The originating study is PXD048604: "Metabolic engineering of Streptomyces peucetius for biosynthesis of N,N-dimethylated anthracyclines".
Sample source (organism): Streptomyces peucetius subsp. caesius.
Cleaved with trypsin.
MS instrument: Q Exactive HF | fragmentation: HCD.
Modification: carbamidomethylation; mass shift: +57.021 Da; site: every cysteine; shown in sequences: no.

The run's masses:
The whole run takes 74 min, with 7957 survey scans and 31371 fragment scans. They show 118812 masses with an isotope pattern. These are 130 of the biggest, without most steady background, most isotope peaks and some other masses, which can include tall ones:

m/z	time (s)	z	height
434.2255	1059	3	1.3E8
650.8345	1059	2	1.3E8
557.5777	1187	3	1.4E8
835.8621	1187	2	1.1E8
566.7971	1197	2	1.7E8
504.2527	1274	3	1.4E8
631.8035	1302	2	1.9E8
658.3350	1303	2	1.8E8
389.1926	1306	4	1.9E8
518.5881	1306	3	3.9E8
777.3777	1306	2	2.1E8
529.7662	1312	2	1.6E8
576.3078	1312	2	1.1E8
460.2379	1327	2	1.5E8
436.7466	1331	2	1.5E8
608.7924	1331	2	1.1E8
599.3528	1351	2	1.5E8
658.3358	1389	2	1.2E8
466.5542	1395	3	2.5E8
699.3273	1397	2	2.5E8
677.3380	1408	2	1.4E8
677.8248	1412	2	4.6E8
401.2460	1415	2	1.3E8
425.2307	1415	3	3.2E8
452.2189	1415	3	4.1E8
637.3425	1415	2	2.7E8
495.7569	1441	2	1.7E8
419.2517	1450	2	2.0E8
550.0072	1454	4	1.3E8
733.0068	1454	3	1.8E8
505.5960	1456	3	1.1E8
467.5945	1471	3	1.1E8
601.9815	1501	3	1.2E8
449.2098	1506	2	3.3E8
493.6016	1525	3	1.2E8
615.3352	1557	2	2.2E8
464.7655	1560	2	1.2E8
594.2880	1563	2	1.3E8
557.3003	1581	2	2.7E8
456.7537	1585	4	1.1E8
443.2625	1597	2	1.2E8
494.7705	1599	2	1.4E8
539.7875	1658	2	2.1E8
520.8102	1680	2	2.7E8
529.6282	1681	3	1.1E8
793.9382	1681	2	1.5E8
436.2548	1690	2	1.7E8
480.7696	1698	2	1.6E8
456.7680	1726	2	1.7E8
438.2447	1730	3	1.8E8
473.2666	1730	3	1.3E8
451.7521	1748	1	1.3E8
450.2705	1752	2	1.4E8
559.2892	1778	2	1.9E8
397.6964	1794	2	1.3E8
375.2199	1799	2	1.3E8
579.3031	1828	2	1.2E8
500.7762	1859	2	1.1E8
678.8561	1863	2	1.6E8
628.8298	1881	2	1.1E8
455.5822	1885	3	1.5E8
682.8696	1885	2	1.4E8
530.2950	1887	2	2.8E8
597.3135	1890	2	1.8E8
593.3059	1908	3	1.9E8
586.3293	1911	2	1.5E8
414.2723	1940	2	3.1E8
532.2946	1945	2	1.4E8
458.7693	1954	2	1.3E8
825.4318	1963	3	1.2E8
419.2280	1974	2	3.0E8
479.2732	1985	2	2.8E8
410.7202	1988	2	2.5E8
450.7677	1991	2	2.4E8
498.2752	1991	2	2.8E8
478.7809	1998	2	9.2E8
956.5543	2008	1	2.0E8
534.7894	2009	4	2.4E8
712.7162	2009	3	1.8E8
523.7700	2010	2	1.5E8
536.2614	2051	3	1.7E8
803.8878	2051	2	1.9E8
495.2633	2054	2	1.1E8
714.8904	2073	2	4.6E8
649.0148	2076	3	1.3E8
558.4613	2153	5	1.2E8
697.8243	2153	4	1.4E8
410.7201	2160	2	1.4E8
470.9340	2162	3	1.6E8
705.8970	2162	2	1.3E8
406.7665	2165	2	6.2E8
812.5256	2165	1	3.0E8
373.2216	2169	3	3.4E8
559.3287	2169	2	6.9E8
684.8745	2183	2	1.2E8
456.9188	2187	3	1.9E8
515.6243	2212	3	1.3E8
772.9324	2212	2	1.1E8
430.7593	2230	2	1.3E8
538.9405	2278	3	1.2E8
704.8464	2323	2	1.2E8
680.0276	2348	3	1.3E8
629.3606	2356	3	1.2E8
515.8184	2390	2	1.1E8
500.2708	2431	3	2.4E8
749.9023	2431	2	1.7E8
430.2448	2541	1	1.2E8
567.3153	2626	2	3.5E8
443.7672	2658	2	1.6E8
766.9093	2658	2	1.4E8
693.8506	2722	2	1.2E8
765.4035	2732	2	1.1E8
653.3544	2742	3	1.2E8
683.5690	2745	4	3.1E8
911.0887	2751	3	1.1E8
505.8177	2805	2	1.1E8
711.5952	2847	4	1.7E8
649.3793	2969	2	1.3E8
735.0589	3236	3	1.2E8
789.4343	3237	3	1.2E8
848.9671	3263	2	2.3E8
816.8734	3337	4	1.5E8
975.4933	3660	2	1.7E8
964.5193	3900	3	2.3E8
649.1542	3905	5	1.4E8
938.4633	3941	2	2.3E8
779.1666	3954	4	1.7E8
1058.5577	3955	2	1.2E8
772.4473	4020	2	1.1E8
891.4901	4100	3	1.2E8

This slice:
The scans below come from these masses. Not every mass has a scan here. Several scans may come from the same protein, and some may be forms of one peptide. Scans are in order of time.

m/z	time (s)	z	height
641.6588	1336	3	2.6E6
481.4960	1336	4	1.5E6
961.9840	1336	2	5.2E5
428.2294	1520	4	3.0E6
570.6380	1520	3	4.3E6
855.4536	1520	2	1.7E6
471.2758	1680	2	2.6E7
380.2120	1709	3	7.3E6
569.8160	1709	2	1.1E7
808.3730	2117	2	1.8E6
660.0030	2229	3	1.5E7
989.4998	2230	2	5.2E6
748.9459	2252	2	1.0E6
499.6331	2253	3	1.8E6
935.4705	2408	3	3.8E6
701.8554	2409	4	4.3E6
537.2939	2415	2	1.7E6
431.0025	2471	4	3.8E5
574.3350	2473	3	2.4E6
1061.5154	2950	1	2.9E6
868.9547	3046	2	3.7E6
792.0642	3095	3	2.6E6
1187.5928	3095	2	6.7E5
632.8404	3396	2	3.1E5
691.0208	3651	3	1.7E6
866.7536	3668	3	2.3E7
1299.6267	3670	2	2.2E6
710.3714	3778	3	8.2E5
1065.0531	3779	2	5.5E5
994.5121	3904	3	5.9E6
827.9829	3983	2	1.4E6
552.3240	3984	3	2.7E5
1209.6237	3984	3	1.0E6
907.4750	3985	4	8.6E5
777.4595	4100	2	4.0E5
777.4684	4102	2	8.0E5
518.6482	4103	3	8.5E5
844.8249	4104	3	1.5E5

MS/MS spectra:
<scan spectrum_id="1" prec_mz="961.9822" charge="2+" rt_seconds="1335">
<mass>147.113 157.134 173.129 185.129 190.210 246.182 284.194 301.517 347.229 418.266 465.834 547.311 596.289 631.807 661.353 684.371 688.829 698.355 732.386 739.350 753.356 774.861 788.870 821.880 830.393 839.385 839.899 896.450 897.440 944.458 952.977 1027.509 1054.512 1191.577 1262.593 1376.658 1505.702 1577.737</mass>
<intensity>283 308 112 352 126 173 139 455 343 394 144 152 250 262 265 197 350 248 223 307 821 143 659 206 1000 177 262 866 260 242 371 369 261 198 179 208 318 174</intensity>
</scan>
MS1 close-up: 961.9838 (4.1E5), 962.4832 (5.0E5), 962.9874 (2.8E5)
Labelled peaks:
- b16-H2O 2+, 830.393
- b8, 896.450
- b14 2+, 753.356
- b15 2+, 788.870
- y4, 418.266
- parent-H2O 2+, 952.977
- y10, 1027.509
- b2, 185.129
- b13 2+, 688.829
- y3, 347.229
- b14, 1505.702
- a2, 157.134
- y1, 147.113
- y6, 661.353
- b12 2+, 631.807
- b10, 1054.512
- b11 2+, 596.289
- y13 2+, 698.355
- y7, 732.386
- b13, 1376.658
- b11, 1191.577
- b6, 684.371
- b12, 1262.593
- b16 2+, 839.385
- y2, 246.182
- y5, 547.311
- b3, 284.194
Match: AIVEDRPDGTHANEATVK, 0.99
Source protein: Citramalate synthase (cimA, A0ABY6IC80)

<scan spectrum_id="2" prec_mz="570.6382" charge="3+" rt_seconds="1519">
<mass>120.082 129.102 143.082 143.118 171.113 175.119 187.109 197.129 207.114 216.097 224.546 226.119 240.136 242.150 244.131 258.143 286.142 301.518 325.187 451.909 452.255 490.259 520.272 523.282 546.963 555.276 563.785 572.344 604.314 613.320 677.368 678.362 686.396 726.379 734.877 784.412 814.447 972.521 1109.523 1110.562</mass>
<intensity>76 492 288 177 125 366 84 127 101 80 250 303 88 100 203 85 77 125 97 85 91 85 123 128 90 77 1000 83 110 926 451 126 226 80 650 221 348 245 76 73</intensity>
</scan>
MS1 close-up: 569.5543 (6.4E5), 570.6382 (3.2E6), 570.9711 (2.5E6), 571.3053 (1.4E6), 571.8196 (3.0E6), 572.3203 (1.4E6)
Labelled peaks:
- y11 2+, 563.785
- y12 2+, 613.320
- y14 2+, 734.877
- y13 2+, 677.368
- y1, 175.119
- b2, 143.082
- y15 2+, 784.412
- int. DK, 244.131
- int. AV-CO, 143.118
- y15 3+, 523.282
- int. AV, 171.113
- y10 2+, 520.272
- y12-H2O 2+, 604.314
- b3, 242.150
- y14 3+, 490.259
- int. VS, 187.109
- int. AVD, 286.142
- y11-NH3 2+, 555.276
- imm. F, 120.082
- y11-NH3, 1109.523
Match: AAVDKVSFTGSSATGRR, 0.90

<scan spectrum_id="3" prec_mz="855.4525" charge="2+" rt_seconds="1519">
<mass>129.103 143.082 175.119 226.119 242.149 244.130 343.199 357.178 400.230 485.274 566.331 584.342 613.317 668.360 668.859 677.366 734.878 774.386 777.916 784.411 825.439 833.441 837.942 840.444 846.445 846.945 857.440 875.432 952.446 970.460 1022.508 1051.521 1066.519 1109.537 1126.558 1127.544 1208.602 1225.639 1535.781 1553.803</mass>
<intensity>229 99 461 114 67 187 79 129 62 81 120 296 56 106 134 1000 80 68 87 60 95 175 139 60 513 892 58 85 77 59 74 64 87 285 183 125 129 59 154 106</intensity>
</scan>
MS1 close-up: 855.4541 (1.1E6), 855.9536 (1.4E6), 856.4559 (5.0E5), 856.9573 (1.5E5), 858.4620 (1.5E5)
Same neutral mass as scan 2, in a different charge state and at about the same time. Recurring here: that scan's b2, b3, y1, y12 2+, y13 2+, y14 2+ and y15 2+.
Labelled peaks:
- y13 2+, 677.366
- parent-NH3 2+, 846.945
- parent-H2O 2+, 846.445
- y1, 175.119
- b6, 584.342
- y11-NH3, 1109.537
- int. DK, 244.130
- y11, 1126.558
- b16, 1535.781
- y13-NH3 2+, 668.859
- b4, 357.178
- y12-NH3, 1208.602
- b6-H2O, 566.331
- y13-H2O 2+, 668.360
- b2, 143.082
- y9-NH3, 875.432
- b5, 485.274
- y14 2+, 734.878
- int. VDK, 343.199
- y10-NH3, 1022.508
- y8-NH3, 774.386
- b3, 242.149
- y15 2+, 784.411
- y12, 1225.639
- y12 2+, 613.317
Match: AAVDKVSFTGSSATGRR, 0.90

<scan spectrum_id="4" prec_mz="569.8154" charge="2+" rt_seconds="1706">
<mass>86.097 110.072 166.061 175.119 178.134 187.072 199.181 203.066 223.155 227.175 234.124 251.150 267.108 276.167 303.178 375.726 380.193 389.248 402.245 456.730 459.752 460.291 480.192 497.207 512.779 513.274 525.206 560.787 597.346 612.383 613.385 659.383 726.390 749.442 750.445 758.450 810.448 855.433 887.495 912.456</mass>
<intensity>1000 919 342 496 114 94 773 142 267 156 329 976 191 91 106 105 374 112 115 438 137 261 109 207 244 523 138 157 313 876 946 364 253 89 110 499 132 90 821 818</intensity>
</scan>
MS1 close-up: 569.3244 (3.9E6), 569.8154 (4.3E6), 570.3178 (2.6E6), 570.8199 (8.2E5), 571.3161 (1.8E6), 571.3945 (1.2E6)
Labelled peaks:
- imm. L/I, 86.097
- imm. H, 110.072
- y8, 912.456
- a2, 199.181
- y9 2+, 513.274
- y1, 175.119
- y8 2+, 456.730
- y5, 597.346
- y4, 460.291
- y6, 726.390
- int. EH, 267.108
- b2, 227.175
- y3, 389.248
- int. GE, 187.072
- y2, 276.167
- y7, 855.433
Match: LLGEEHALTR, 0.99

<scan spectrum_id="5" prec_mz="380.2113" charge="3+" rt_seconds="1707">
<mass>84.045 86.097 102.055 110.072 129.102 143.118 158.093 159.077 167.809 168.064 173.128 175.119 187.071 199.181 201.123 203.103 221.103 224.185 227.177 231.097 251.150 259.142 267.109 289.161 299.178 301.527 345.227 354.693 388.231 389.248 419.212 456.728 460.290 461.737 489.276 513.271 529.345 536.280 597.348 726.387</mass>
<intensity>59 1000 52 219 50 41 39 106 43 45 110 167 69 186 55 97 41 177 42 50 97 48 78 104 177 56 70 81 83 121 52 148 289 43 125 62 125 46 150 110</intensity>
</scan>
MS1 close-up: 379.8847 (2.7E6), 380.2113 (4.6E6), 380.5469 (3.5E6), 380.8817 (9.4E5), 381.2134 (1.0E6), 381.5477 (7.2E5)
The same neutral mass as scan 4, at another charge and at about the same time. Recurring here: scan 4's b2, y1, y3, y4, y5, y6, y8 2+ and y9 2+.
Labelled peaks:
- imm. L/I, 86.097
- y4, 460.290
- imm. H, 110.072
- a2, 199.181
- y5 2+, 299.178
- y1, 175.119
- y5, 597.348
- y8 2+, 456.728
- y3, 389.248
- y6, 726.387
- int. GE-CO, 159.077
- y6-H2O 2+, 354.693
- int. EH, 267.109
- int. GE, 187.071
- y9 2+, 513.271
- imm. E-H2O, 84.045
- y7-H2O 2+, 419.212
- imm. E, 102.055
- y2-NH3, 259.142
- b2, 227.177
- y1-NH3, 158.093
Match: LLGEEHALTR, 0.90

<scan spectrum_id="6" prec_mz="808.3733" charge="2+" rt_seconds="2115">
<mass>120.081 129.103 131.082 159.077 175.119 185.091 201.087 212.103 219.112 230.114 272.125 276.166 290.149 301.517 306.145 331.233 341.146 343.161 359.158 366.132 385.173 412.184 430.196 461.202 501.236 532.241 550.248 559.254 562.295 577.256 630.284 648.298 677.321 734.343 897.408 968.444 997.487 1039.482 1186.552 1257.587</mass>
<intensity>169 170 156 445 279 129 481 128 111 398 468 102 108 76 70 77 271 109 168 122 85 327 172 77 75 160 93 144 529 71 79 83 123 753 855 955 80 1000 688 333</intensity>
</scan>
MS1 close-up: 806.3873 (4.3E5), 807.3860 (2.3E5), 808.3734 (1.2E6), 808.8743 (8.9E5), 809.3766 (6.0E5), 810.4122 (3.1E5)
Labelled peaks:
- y10, 1186.552
- b3, 230.114
- y11, 1257.587
- b5-H2O, 412.184
- y1, 175.119
- b4-H2O, 341.146
- b5, 430.196
- imm. F, 120.081
- b4, 359.158
- int. PFTGE, 532.241
- b3-H2O, 212.103
- y2, 276.166
- int. FTG, 306.145
Match: AGTEAPFTGEYTDTR, 0.50

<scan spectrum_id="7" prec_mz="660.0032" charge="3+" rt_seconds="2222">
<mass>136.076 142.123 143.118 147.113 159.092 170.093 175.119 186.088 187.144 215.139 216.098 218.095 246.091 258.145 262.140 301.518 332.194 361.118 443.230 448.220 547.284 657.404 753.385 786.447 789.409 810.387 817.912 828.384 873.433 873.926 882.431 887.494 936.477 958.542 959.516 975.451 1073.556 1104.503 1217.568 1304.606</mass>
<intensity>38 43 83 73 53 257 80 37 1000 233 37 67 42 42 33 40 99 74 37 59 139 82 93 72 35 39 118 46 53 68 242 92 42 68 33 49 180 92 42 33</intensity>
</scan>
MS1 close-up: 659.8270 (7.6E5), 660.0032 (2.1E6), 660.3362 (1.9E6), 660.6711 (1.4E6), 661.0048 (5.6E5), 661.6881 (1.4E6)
Labelled peaks:
- a2, 187.144
- y15 2+, 882.431
- b2, 215.139
- y5, 547.284
- y14 2+, 817.912
- y3, 332.194
- y13 2+, 753.385
- y1, 147.113
- y15-NH3 2+, 873.926
- y15-H2O 2+, 873.433
- y8, 936.477
- y2-NH3, 258.145
- int. SQ, 216.098
- int. GQ, 186.088
- y7, 789.409
Match: TLEEGQRVEFEISQGQK, 0.99
Source protein: Cold-shock protein (OGH68_16420, A0ABY6I7D8)

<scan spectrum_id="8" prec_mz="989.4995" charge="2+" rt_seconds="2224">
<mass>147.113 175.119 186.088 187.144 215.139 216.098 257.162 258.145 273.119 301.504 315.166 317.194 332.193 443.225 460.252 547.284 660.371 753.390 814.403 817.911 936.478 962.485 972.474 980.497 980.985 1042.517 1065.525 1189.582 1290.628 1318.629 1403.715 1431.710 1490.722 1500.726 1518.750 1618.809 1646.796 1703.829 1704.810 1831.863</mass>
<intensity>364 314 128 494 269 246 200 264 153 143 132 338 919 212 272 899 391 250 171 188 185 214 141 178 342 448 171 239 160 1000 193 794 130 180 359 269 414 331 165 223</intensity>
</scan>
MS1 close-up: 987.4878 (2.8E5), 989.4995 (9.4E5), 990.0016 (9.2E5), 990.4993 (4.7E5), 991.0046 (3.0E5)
The same neutral mass as scan 7, at another charge and at about the same time. The peaks in common include that scan's b2, y1, y3, y5, y8, y13 2+ and y14 2+.
Labelled peaks:
- b11, 1318.629
- y3, 332.193
- y5, 547.284
- b12, 1431.710
- a2, 187.144
- b9, 1042.517
- b14, 1646.796
- y6, 660.371
- y1, 147.113
- b13, 1518.750
- parent-NH3 2+, 980.985
- b15, 1703.829
- y4, 460.252
- a14, 1618.809
- b2, 215.139
- y2-NH3, 258.145
- y13 2+, 753.390
- int. SQ, 216.098
- b10, 1189.582
- y4-NH3, 443.225
- y2-H2O, 257.162
- a12, 1403.715
- y14 2+, 817.911
- y8, 936.478
- b13-H2O, 1500.726
- parent-H2O 2+, 980.497
- b7, 814.403
- y9, 1065.525
- a11, 1290.628
- int. SQG, 273.119
- y3-NH3, 315.166
- int. GQ, 186.088
Match: TLEEGQRVEFEISQGQK, 0.99
Source protein: Cold-shock protein (OGH68_16420, A0ABY6I7D8)

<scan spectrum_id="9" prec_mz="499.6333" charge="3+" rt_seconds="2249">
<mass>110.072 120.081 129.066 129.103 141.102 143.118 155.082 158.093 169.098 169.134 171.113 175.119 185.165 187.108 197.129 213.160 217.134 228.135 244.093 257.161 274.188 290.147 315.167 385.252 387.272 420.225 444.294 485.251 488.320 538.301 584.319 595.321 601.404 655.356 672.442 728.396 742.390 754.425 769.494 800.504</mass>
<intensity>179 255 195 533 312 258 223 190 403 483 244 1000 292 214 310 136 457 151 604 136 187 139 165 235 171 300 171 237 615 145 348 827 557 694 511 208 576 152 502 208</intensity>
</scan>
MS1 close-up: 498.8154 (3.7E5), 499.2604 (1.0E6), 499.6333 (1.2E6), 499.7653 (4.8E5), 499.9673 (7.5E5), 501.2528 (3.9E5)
Labelled peaks:
- y1, 175.119
- y4, 488.320
- y5, 601.404
- b2 2+, 129.103
- y6, 672.442
- y7, 769.494
- y7 2+, 385.252
- b7, 728.396
- y1-NH3, 158.093
- y2, 274.188
- y3, 387.272
- y2-NH3, 257.161
Match: KKDGVEAPALTLVR, 0.99

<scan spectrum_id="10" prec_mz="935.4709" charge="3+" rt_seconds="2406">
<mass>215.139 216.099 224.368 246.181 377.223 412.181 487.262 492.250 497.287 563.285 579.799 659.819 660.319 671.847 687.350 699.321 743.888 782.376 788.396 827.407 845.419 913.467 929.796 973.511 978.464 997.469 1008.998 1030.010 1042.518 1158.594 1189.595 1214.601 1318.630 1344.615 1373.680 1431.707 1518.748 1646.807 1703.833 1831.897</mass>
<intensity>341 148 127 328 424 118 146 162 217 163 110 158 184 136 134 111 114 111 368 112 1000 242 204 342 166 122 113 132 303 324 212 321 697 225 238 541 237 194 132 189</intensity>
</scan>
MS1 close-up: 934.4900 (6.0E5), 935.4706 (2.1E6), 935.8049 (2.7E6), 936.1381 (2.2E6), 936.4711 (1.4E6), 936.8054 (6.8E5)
Relative to scan 7, this peptide measures about 826.40 Da heavier. The peaks in common include scan 7's b2. Shifted by that mass: that scan's y1 to 973.511 (y9 here), y3 to 1158.594 (y11 here), y5 to 1373.680 (y13 here).
Labelled peaks:
- y8, 845.419
- b11, 1318.630
- b12, 1431.707
- y3, 377.223
- y7, 788.396
- y9, 973.511
- b2, 215.139
- y2, 246.181
- y11, 1158.594
- b22 2+, 1214.601
- b9, 1042.518
- b8, 913.467
- y13, 1373.680
- b13, 1518.748
- b10, 1189.595
- parent-NH3 3+, 929.796
- b14, 1646.807
- b16, 1831.897
- b11 2+ M+1, 660.319
- y5, 563.285
- y4, 492.250
- b11 2+, 659.819
- int. SQ, 216.099
- y9 2+, 487.262
- y13 2+, 687.350
- b15, 1703.833
- int. PQAD, 412.181
- y14 2+, 743.888
- b18 2+, 1008.998
- y8-H2O, 827.407
- y11 2+, 579.799
Match: TLEEGQRVEFEISQGQKGPQADMVK, 0.99
Source protein: Cold-shock protein (OGH68_16420, A0ABY6I7D8)

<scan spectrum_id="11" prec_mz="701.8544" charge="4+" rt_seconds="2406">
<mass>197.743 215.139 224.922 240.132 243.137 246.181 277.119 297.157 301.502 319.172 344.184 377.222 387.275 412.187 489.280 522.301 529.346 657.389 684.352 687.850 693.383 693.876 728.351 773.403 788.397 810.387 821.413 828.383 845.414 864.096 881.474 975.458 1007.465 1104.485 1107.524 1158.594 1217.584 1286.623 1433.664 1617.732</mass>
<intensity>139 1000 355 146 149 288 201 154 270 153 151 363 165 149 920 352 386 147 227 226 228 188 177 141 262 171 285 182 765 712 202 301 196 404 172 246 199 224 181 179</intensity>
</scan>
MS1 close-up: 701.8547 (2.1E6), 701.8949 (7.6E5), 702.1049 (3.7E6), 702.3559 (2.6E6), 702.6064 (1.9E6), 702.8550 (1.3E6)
The same neutral mass as scan 10, in a different charge state and at about the same time. The peaks in common include scan 10's b2, y2, y3, y7, y8 and y11.
Labelled peaks:
- b2, 215.139
- y8, 845.414
- y23 3+, 864.096
- y3, 377.222
- y2, 246.181
- y7, 788.397
- y11, 1158.594
- y23-H2O 2+, 1286.623
- int. PQA, 297.157
- b3, 344.184
Match: TLEEGQRVEFEISQGQKGPQADMVK, 0.90
Source protein: Cold-shock protein (OGH68_16420, A0ABY6I7D8)

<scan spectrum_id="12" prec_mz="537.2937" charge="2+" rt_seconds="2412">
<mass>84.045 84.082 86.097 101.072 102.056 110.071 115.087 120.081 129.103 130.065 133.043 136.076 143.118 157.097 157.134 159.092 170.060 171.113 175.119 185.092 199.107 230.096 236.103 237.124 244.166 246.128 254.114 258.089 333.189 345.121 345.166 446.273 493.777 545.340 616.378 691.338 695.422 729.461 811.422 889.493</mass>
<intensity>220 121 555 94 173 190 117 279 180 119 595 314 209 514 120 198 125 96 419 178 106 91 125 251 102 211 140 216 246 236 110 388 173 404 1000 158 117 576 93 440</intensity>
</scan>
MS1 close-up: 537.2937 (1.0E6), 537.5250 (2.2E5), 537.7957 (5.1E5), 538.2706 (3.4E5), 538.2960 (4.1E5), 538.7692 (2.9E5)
Labelled peaks:
- y6, 616.378
- imm. C(cam), 133.043
- y7, 729.461
- imm. L/I, 86.097
- a2, 157.097
- y8, 889.493
- y1, 175.119
- y5, 545.340
- y4, 446.273
- y3, 333.189
- b3, 345.121
- int. PC, 258.089
- int. AV-CO, 143.118
- b2, 185.092
- y9 2+, 493.777
- int. AV, 171.113
- int. PC-CO, 230.096
Match: SPCLAVLGTR, 0.99

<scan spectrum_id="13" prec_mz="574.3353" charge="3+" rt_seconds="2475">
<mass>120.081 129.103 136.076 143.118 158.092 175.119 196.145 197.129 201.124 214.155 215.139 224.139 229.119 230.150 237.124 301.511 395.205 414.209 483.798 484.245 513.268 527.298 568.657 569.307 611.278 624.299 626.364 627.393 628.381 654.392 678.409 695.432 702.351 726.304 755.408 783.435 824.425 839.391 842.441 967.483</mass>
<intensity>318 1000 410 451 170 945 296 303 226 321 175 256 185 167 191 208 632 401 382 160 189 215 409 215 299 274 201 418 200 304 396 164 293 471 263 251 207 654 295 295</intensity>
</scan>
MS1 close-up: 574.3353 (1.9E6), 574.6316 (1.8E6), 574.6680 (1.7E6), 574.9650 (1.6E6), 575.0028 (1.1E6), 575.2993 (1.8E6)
Labelled peaks:
- y1, 175.119
- parent-NH3 3+, 568.657
- b4, 414.209
- y6-NH3, 678.409
- y9 2+, 483.798
- y12 2+, 654.392
- b8, 842.441
- b7, 755.408
- b5, 527.298
- b8-H2O, 824.425
- b6, 626.364
- y1-NH3, 158.092
- y6, 695.432
Match: RAADLVESLAPGRPLR, 0.90
Further peaks fit a co-eluting peptide: QLVEDGIKLDTDGYR [z=3] - y3 395.205, y5 611.278, y6 726.304, y7 839.391, y8 967.483

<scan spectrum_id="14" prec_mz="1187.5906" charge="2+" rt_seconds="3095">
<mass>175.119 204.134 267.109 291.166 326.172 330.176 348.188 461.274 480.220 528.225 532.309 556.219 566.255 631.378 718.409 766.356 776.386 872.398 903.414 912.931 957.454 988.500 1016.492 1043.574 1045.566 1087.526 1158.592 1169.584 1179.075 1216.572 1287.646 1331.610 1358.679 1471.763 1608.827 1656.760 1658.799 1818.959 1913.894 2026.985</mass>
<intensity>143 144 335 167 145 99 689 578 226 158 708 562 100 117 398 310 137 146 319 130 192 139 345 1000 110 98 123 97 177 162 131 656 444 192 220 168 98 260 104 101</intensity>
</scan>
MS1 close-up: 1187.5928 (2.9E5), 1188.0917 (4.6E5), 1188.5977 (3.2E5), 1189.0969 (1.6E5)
Labelled peaks:
- y11, 1043.574
- y6, 532.309
- y4, 348.188
- b12, 1331.610
- y5, 461.274
- b5, 556.219
- y14, 1358.679
- y8, 718.409
- b9, 1016.492
- b2, 267.109
- b8, 903.414
- b7, 766.356
- y18, 1818.959
- y16, 1608.827
- b18 2+, 957.454
- y15, 1471.763
- parent-NH3 2+, 1179.075
- b15, 1656.760
- y3, 291.166
- b11, 1216.572
- a5, 528.225
- b16 2+, 872.398
- int. DPL, 326.172
- y2, 204.134
- a9, 988.500
- y13, 1287.646
- b17-H2O 2+, 912.931
- y12, 1158.592
- y7, 631.378
- b18, 1913.894
- b19, 2026.985
- y4-H2O, 330.176
- b10, 1087.526
Match: HETGMPIHIAEDPLDSVALGSGK, 0.99

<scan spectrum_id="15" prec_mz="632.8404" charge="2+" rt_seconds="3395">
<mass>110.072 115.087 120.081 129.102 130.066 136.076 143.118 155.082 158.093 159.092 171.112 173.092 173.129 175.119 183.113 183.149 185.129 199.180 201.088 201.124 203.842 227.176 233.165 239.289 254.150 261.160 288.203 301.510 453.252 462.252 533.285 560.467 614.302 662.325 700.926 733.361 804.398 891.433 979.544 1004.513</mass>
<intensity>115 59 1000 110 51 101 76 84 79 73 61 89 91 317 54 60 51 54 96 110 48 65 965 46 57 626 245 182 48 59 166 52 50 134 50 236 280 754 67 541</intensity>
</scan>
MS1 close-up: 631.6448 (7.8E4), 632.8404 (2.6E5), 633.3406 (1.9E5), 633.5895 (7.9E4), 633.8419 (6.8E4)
Labelled peaks:
- imm. F, 120.081
- a2, 233.165
- y8, 891.433
- b2, 261.160
- y9, 1004.513
- y1, 175.119
- y7, 804.398
- y6, 733.361
- y4, 533.285
- y5, 662.325
- int. LS, 201.124
- int. AE, 201.088
- int. LS-CO, 173.129
- int. AE-CO, 173.092
- y1-NH3, 158.093
- imm. W, 159.092
- int. LL, 227.176
- y3, 462.252
- int. LS-H2O, 183.113
- int. LL-CO, 199.180
Match: FLLSAAEAWTR, 0.99

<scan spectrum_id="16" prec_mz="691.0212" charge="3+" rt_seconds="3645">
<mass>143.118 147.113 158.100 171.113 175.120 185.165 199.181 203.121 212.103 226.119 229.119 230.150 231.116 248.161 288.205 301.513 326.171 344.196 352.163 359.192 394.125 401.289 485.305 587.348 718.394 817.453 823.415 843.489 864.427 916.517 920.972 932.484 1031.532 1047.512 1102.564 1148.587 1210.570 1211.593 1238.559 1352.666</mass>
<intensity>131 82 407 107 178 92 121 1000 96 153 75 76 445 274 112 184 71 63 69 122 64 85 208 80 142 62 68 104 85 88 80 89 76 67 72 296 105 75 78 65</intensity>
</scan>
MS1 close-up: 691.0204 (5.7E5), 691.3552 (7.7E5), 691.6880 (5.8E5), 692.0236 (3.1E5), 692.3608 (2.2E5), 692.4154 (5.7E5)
Labelled peaks:
- a2, 203.121
- b2, 231.116
- y10, 1148.587
- y2, 248.161
- y3-H2O, 359.192
- y15 2+, 864.427
- y1, 147.113
- y16 2+, 920.972
- y2-H2O, 230.150
- int. LD, 229.119
- int. PDI, 326.171
- int. VDH, 352.163
- y7, 823.415
- b3, 344.196
Match: MVILDVDHPDIEGFIETK, 0.90

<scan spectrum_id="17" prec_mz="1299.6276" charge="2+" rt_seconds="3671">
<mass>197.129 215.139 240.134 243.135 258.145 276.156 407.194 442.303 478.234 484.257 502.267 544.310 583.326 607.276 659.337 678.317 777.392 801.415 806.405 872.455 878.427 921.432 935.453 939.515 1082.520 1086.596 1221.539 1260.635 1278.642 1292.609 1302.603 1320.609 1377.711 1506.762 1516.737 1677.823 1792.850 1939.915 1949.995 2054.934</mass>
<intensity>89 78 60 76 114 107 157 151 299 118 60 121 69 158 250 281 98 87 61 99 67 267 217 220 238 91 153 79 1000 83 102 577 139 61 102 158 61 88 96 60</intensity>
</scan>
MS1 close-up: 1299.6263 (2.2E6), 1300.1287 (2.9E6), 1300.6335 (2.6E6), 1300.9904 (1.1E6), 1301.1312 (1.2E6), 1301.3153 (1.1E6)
Labelled peaks:
- y12, 1278.642
- b13, 1320.609
- y4, 478.234
- y6, 678.317
- b9, 921.432
- b7, 659.337
- y10, 1082.520
- y9, 935.453
- y5, 607.276
- y16, 1677.823
- y3, 407.194
- b12, 1221.539
- y13, 1377.711
- b6, 544.310
- y2-H2O, 258.145
- y2, 276.156
- b15, 1516.737
- b13-H2O, 1302.603
- int. VP, 197.129
- y18, 1939.915
- a13, 1292.609
- y12-H2O, 1260.635
- y8, 878.427
- y14, 1506.762
- y17, 1792.850
- b8, 806.405
- y19, 2054.934
- b3-NH3, 240.134
- int. PVFGT, 502.267
Match: KAGTSVDFDGNEVPVFGTVAEAMEK, 0.99

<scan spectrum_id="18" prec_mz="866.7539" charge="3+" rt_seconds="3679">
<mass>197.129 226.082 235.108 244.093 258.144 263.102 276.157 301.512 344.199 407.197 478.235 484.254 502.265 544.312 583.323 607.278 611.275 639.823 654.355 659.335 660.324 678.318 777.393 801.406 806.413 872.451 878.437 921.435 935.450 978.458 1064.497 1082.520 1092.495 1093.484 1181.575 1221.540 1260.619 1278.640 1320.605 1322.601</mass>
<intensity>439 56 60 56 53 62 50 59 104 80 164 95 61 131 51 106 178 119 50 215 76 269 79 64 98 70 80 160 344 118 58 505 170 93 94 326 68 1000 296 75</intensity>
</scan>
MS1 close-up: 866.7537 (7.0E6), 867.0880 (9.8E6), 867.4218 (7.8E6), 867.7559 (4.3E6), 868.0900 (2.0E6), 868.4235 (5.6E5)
The same neutral mass as scan 17, at another charge and at about the same time. Recurring here: scan 17's y3, y4, y5, y6, y8, y9, y10 and y12.
Labelled peaks:
- y12, 1278.640
- y10, 1082.520
- int. VP, 197.129
- y9, 935.450
- b12, 1221.540
- b13, 1320.605
- y6, 678.318
- b7, 659.335
- b12 2+, 611.275
- b11, 1092.495
- y4, 478.235
- b9, 921.435
- b6, 544.312
- y12 2+, 639.823
- b10, 978.458
- y5, 607.278
- int. PVF, 344.199
- b8, 806.413
- y11, 1181.575
- y8, 878.437
- y3, 407.197
- y7, 777.393
- y12-H2O, 1260.619
- int. DF, 263.102
- int. PVFGT, 502.265
- int. DF-CO, 235.108
- y10-H2O, 1064.497
- int. NE-H2O, 226.082
- int. NE, 244.093
- y2-H2O, 258.144
- y2, 276.157
Match: KAGTSVDFDGNEVPVFGTVAEAMEK, 0.99

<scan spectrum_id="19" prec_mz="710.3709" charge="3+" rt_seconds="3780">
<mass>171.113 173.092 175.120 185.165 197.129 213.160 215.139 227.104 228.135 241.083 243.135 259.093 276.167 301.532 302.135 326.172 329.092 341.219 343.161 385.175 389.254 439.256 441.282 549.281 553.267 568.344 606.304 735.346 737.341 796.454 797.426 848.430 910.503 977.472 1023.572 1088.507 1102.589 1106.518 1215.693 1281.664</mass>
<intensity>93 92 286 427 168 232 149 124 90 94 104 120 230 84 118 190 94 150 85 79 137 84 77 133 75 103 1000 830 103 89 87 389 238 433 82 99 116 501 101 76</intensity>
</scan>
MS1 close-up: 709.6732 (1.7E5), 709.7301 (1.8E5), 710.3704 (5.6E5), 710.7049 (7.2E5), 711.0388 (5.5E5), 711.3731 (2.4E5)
Labelled peaks:
- y5, 606.304
- y6, 735.346
- y9, 1106.518
- y8, 977.472
- a2, 185.165
- y7, 848.430
- y1, 175.120
- b10, 910.503
- b2, 213.160
- y2, 276.167
- int. IT-H2O, 197.129
- b4, 341.219
- int. IT, 215.139
- y3, 389.254
- y4, 549.281
- int. EE, 259.093
- int. IE, 243.135
- b7, 568.344
- y9-H2O, 1088.507
- int. EE-H2O, 241.083
- int. VA, 171.113
- int. NI, 228.135
- b9, 796.454
- int. IDN, 343.161
- b11, 1023.572
- b13, 1281.664
Match: IVAGLGGIDNIEEIEGCITR, 0.99

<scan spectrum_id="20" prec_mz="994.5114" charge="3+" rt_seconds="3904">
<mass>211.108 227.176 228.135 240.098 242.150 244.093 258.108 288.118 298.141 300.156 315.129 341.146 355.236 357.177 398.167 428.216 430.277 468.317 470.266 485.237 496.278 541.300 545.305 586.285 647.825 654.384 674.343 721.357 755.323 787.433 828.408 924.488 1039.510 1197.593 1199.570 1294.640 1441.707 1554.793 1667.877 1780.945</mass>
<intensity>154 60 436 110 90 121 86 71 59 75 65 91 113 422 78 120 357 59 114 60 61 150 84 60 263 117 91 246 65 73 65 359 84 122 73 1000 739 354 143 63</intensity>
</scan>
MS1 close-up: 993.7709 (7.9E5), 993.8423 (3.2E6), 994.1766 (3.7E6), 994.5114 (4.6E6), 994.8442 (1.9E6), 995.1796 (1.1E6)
Labelled peaks:
- b13-H2O, 1294.640
- b2, 228.135
- b3, 357.177
- b2-NH3, 211.108
- b16-H2O, 1667.877
- int. ADG, 244.093
- int. GALL, 355.236
- int. GAL, 242.150
- int. GEI, 300.156
- int. TGE, 288.118
- b7-NH3, 755.323
- int. ADGA, 315.129
- b5, 586.285
- b4, 485.237
Match: NLEQTGEIADGALLIFPSADHLEDTAIK, 0.60

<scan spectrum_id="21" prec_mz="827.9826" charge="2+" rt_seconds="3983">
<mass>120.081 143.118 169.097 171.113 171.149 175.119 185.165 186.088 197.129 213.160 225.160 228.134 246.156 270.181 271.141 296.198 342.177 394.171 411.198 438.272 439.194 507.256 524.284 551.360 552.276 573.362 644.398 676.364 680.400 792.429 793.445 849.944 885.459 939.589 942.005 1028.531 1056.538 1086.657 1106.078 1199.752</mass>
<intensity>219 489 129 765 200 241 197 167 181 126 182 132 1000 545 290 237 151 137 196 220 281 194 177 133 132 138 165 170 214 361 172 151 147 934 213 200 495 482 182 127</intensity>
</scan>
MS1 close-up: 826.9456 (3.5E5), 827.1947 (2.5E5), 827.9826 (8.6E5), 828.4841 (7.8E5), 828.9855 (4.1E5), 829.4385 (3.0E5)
Labelled peaks:
- y9, 939.589
- int. VVA, 270.181
- y10, 1086.657
- b3, 271.141
- b5-NH3, 439.194
- int. PVV, 296.198
- int. PVVAA, 438.272
- imm. F, 120.081
- y6, 644.398
- b4, 342.177
- y5, 573.362
- int. PVVAAL, 551.360
- b6-NH3, 552.276
- y11, 1199.752
Match: VGNANLFPVVAALELK, 0.90
Source protein: Citramalate synthase (cimA, A0ABY6IC80)

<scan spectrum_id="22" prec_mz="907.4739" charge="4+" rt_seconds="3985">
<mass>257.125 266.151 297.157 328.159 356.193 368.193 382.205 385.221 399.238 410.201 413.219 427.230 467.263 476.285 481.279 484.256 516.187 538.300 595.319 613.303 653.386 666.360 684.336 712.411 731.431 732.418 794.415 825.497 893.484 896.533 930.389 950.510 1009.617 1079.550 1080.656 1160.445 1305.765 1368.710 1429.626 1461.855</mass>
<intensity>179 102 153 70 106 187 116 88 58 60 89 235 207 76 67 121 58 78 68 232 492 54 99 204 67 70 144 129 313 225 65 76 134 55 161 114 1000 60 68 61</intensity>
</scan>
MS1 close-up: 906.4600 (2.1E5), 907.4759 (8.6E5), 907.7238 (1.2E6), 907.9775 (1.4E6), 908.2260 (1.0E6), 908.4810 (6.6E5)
Labelled peaks:
- y12, 1305.765
- y12 2+, 653.386
- b10, 893.484
- b5, 427.230
- int. PPAFAE, 613.303
- y8, 896.533
- int. PAAQV, 467.263
- y6, 712.411
- int. PAAQ, 368.193
- b3, 257.125
- y10, 1080.656
- int. PQA, 297.157
- b9, 794.415
- y9, 1009.617
- y7, 825.497
- int. PPAFA, 484.256
- b4, 356.193
- int. PPA, 266.151
- int. PPAF, 413.219
- y4, 476.285
- b7, 595.319
- y14 2+, 731.431
- int. PQALA, 481.279
- y14, 1461.855
- b5-NH3, 410.201
- a5, 399.238
- b8, 666.360
Match: AGQVAPAAQVPPAFAEAMDDDLGVPQALAIVHTTVR, 0.90

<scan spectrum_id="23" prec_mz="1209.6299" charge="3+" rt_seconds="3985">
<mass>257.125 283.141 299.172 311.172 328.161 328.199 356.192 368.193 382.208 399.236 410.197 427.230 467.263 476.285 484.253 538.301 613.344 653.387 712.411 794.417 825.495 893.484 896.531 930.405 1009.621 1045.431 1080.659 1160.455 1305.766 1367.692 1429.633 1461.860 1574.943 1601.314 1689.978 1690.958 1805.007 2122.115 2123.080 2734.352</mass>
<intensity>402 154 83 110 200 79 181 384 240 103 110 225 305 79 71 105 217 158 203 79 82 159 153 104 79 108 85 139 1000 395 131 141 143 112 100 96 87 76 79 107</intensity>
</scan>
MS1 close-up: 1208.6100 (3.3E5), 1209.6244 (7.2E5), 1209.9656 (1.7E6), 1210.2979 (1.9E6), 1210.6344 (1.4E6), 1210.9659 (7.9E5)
The same neutral mass as scan 22, at another charge and at about the same time. Recurring here: that scan's y6, y7, y8, y9, y10, y12, y12 2+ and y14.
Labelled peaks:
- y12, 1305.766
- b3, 257.125
- y26 2+, 1367.692
- int. PAAQ, 368.193
- int. PAAQV, 467.263
- int. GVPQ, 382.208
- b5, 427.230
- y5, 613.344
- y6, 712.411
- b4, 356.192
- b10, 893.484
- y12 2+, 653.387
- y8, 896.531
- y15, 1574.943
- y14, 1461.860
- int. APAA, 311.172
- b5-NH3, 410.197
- y26, 2734.352
- a5, 399.236
- y16, 1689.978
- y17, 1805.007
- y10, 1080.659
- int. QVA, 299.172
- y7, 825.495
- y9, 1009.621
- b9, 794.417
- y4, 476.285
- a4, 328.199
- y20, 2122.115
- int. PPAFA, 484.253
Match: AGQVAPAAQVPPAFAEAMDDDLGVPQALAIVHTTVR, 0.99

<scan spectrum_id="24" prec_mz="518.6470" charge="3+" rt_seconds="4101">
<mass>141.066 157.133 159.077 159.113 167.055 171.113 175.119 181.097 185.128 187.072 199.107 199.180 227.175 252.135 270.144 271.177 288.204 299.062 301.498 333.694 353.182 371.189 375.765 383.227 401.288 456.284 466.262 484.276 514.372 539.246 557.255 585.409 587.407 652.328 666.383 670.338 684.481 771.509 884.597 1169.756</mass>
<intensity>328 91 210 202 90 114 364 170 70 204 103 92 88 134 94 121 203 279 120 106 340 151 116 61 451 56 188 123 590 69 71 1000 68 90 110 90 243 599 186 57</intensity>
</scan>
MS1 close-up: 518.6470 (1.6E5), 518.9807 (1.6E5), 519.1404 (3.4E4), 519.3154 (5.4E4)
Labelled peaks:
- y5, 585.409
- y7, 771.509
- y4, 514.372
- y3, 401.288
- y1, 175.119
- y6, 684.481
- a2, 159.077
- b2, 187.072
- y2, 288.204
- y8, 884.597
- int. PT-H2O, 181.097
- int. PTA-H2O, 252.135
- int. PTATI, 484.276
- y2-NH3, 271.177
- int. VA, 171.113
- int. PT, 199.107
- int. PTA, 270.144
- int. IL-CO, 199.180
- int. AL-CO, 157.133
- b7, 670.338
- b7-H2O, 652.328
- int. IL, 227.175
- b6, 557.255
- int. AL, 185.128
- b6-H2O, 539.246
- y11, 1169.756
Match: ADPTATILSVALLLR, 0.99

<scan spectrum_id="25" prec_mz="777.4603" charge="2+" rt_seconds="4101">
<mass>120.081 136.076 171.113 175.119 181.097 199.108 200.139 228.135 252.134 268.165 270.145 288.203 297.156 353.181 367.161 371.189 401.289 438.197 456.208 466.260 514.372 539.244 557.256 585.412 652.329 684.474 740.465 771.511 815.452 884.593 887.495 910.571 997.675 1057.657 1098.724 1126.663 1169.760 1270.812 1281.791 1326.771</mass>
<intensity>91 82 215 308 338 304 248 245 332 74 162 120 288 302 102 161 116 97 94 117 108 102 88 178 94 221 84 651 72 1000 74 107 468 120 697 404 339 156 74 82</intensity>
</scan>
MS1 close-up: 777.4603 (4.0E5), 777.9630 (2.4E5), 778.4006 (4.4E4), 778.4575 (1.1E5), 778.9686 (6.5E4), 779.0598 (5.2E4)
Same neutral mass as scan 24, in a different charge state and at about the same time. Shared peaks include scan 24's y2, y3, y4, y5, y6, y7, y8 and y11.
Labelled peaks:
- y8, 884.593
- y10, 1098.724
- y7, 771.511
- y9, 997.675
- y11, 1169.760
- int. PT-H2O, 181.097
- int. PTA-H2O, 252.134
- y1, 175.119
- int. PT, 199.108
- y6, 684.474
- int. VA, 171.113
- y5, 585.412
- int. PTA, 270.145
- int. PTAT, 371.189
- y12, 1270.812
- y2, 288.203
- y3, 401.289
- y4, 514.372
- b4-H2O, 367.161
- b6-H2O, 539.244
- b5-H2O, 438.197
- b7-H2O, 652.329
- b5, 456.208
- b6, 557.256
Match: ADPTATILSVALLLR, 0.90

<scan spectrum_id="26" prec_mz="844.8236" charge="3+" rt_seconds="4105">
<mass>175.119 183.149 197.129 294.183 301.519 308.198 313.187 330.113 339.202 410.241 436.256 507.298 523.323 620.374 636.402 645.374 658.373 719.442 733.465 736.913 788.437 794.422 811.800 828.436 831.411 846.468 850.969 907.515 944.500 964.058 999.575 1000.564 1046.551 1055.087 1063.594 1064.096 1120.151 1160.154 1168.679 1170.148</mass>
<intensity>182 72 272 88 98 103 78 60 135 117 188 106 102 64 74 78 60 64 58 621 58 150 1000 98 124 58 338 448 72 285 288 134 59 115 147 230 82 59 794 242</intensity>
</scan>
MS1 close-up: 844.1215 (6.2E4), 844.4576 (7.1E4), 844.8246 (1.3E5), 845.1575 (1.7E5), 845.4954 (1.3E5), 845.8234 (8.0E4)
Labelled peaks:
- y24 3+, 811.800
- y23 2+, 1168.679
- y15 2+, 736.913
- y18 2+, 907.515
- y17 2+, 850.969
- y20 2+, 999.575
- y19 2+, 964.058
- b2, 197.129
- y21 2+ M+1, 1064.096
- int. PPLQ, 436.256
- y1, 175.119
- y16 2+, 794.422
- y21 2+, 1063.594
- int. PLQ, 339.202
- int. PLQA, 410.241
- y21-NH3 2+, 1055.087
- int. PPL, 308.198
- int. PLQAL, 523.323
- y8-NH3, 828.436
- b3, 294.183
- y22 2+, 1120.151
- int. LQA, 313.187
- y6, 645.374
- b7, 719.442
- int. PPLQAL, 620.374
- y23-NH3 2+, 1160.154
Match: VPPLQALLIDGTTGLVVAESAVGRR, 0.90

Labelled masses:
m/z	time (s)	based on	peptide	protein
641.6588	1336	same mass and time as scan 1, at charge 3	AIVEDRPDGTHANEATVK	cimA
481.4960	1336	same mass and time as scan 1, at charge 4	AIVEDRPDGTHANEATVK	cimA
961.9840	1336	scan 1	AIVEDRPDGTHANEATVK	cimA
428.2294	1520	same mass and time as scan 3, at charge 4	AAVDKVSFTGSSATGRR	-
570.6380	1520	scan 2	AAVDKVSFTGSSATGRR	-
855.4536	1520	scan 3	AAVDKVSFTGSSATGRR	-
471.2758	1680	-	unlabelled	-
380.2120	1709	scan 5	LLGEEHALTR	-
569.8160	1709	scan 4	LLGEEHALTR	-
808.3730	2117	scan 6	AGTEAPFTGEYTDTR (only a guess)	-
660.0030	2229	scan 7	TLEEGQRVEFEISQGQK	Cold-shock protein (A0ABY6I7D8)
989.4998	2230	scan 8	TLEEGQRVEFEISQGQK	Cold-shock protein (A0ABY6I7D8)
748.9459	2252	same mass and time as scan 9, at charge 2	KKDGVEAPALTLVR	-
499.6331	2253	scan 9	KKDGVEAPALTLVR	-
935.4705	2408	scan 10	TLEEGQRVEFEISQGQKGPQADMVK	Cold-shock protein (A0ABY6I7D8)
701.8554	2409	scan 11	TLEEGQRVEFEISQGQKGPQADMVK	Cold-shock protein (A0ABY6I7D8)
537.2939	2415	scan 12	SPCLAVLGTR	-
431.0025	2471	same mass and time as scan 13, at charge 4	RAADLVESLAPGRPLR	-
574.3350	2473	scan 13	RAADLVESLAPGRPLR	-
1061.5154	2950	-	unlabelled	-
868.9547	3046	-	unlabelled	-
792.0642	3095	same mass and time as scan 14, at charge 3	HETGMPIHIAEDPLDSVALGSGK	-
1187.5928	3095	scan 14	HETGMPIHIAEDPLDSVALGSGK	-
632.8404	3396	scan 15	FLLSAAEAWTR	-
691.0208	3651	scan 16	MVILDVDHPDIEGFIETK	-
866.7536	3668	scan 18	KAGTSVDFDGNEVPVFGTVAEAMEK	-
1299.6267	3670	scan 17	KAGTSVDFDGNEVPVFGTVAEAMEK	-
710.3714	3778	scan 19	IVAGLGGIDNIEEIEGCITR	-
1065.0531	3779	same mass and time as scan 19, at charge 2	IVAGLGGIDNIEEIEGCITR	-
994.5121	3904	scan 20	NLEQTGEIADGALLIFPSADHLEDTAIK (uncertain)	-
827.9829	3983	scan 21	VGNANLFPVVAALELK	cimA
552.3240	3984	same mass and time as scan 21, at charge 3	VGNANLFPVVAALELK	cimA
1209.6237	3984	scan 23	AGQVAPAAQVPPAFAEAMDDDLGVPQALAIVHTTVR	-
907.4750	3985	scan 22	AGQVAPAAQVPPAFAEAMDDDLGVPQALAIVHTTVR	-
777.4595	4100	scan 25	ADPTATILSVALLLR	-
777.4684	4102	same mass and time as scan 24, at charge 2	ADPTATILSVALLLR	-
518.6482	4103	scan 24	ADPTATILSVALLLR	-
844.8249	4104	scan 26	VPPLQALLIDGTTGLVVAESAVGRR	-

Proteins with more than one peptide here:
- Scans 1 and 21: 2 peptides of Citramalate synthase (cimA, A0ABY6IC80). These scans cover residues 252-267 and 416-433 of its 539 residues.
- Scans 7, 8, 10 and 11: 2 peptides of Cold-shock protein (OGH68_16420, A0ABY6I7D8). These scans cover residues 40-64 of its 67 residues.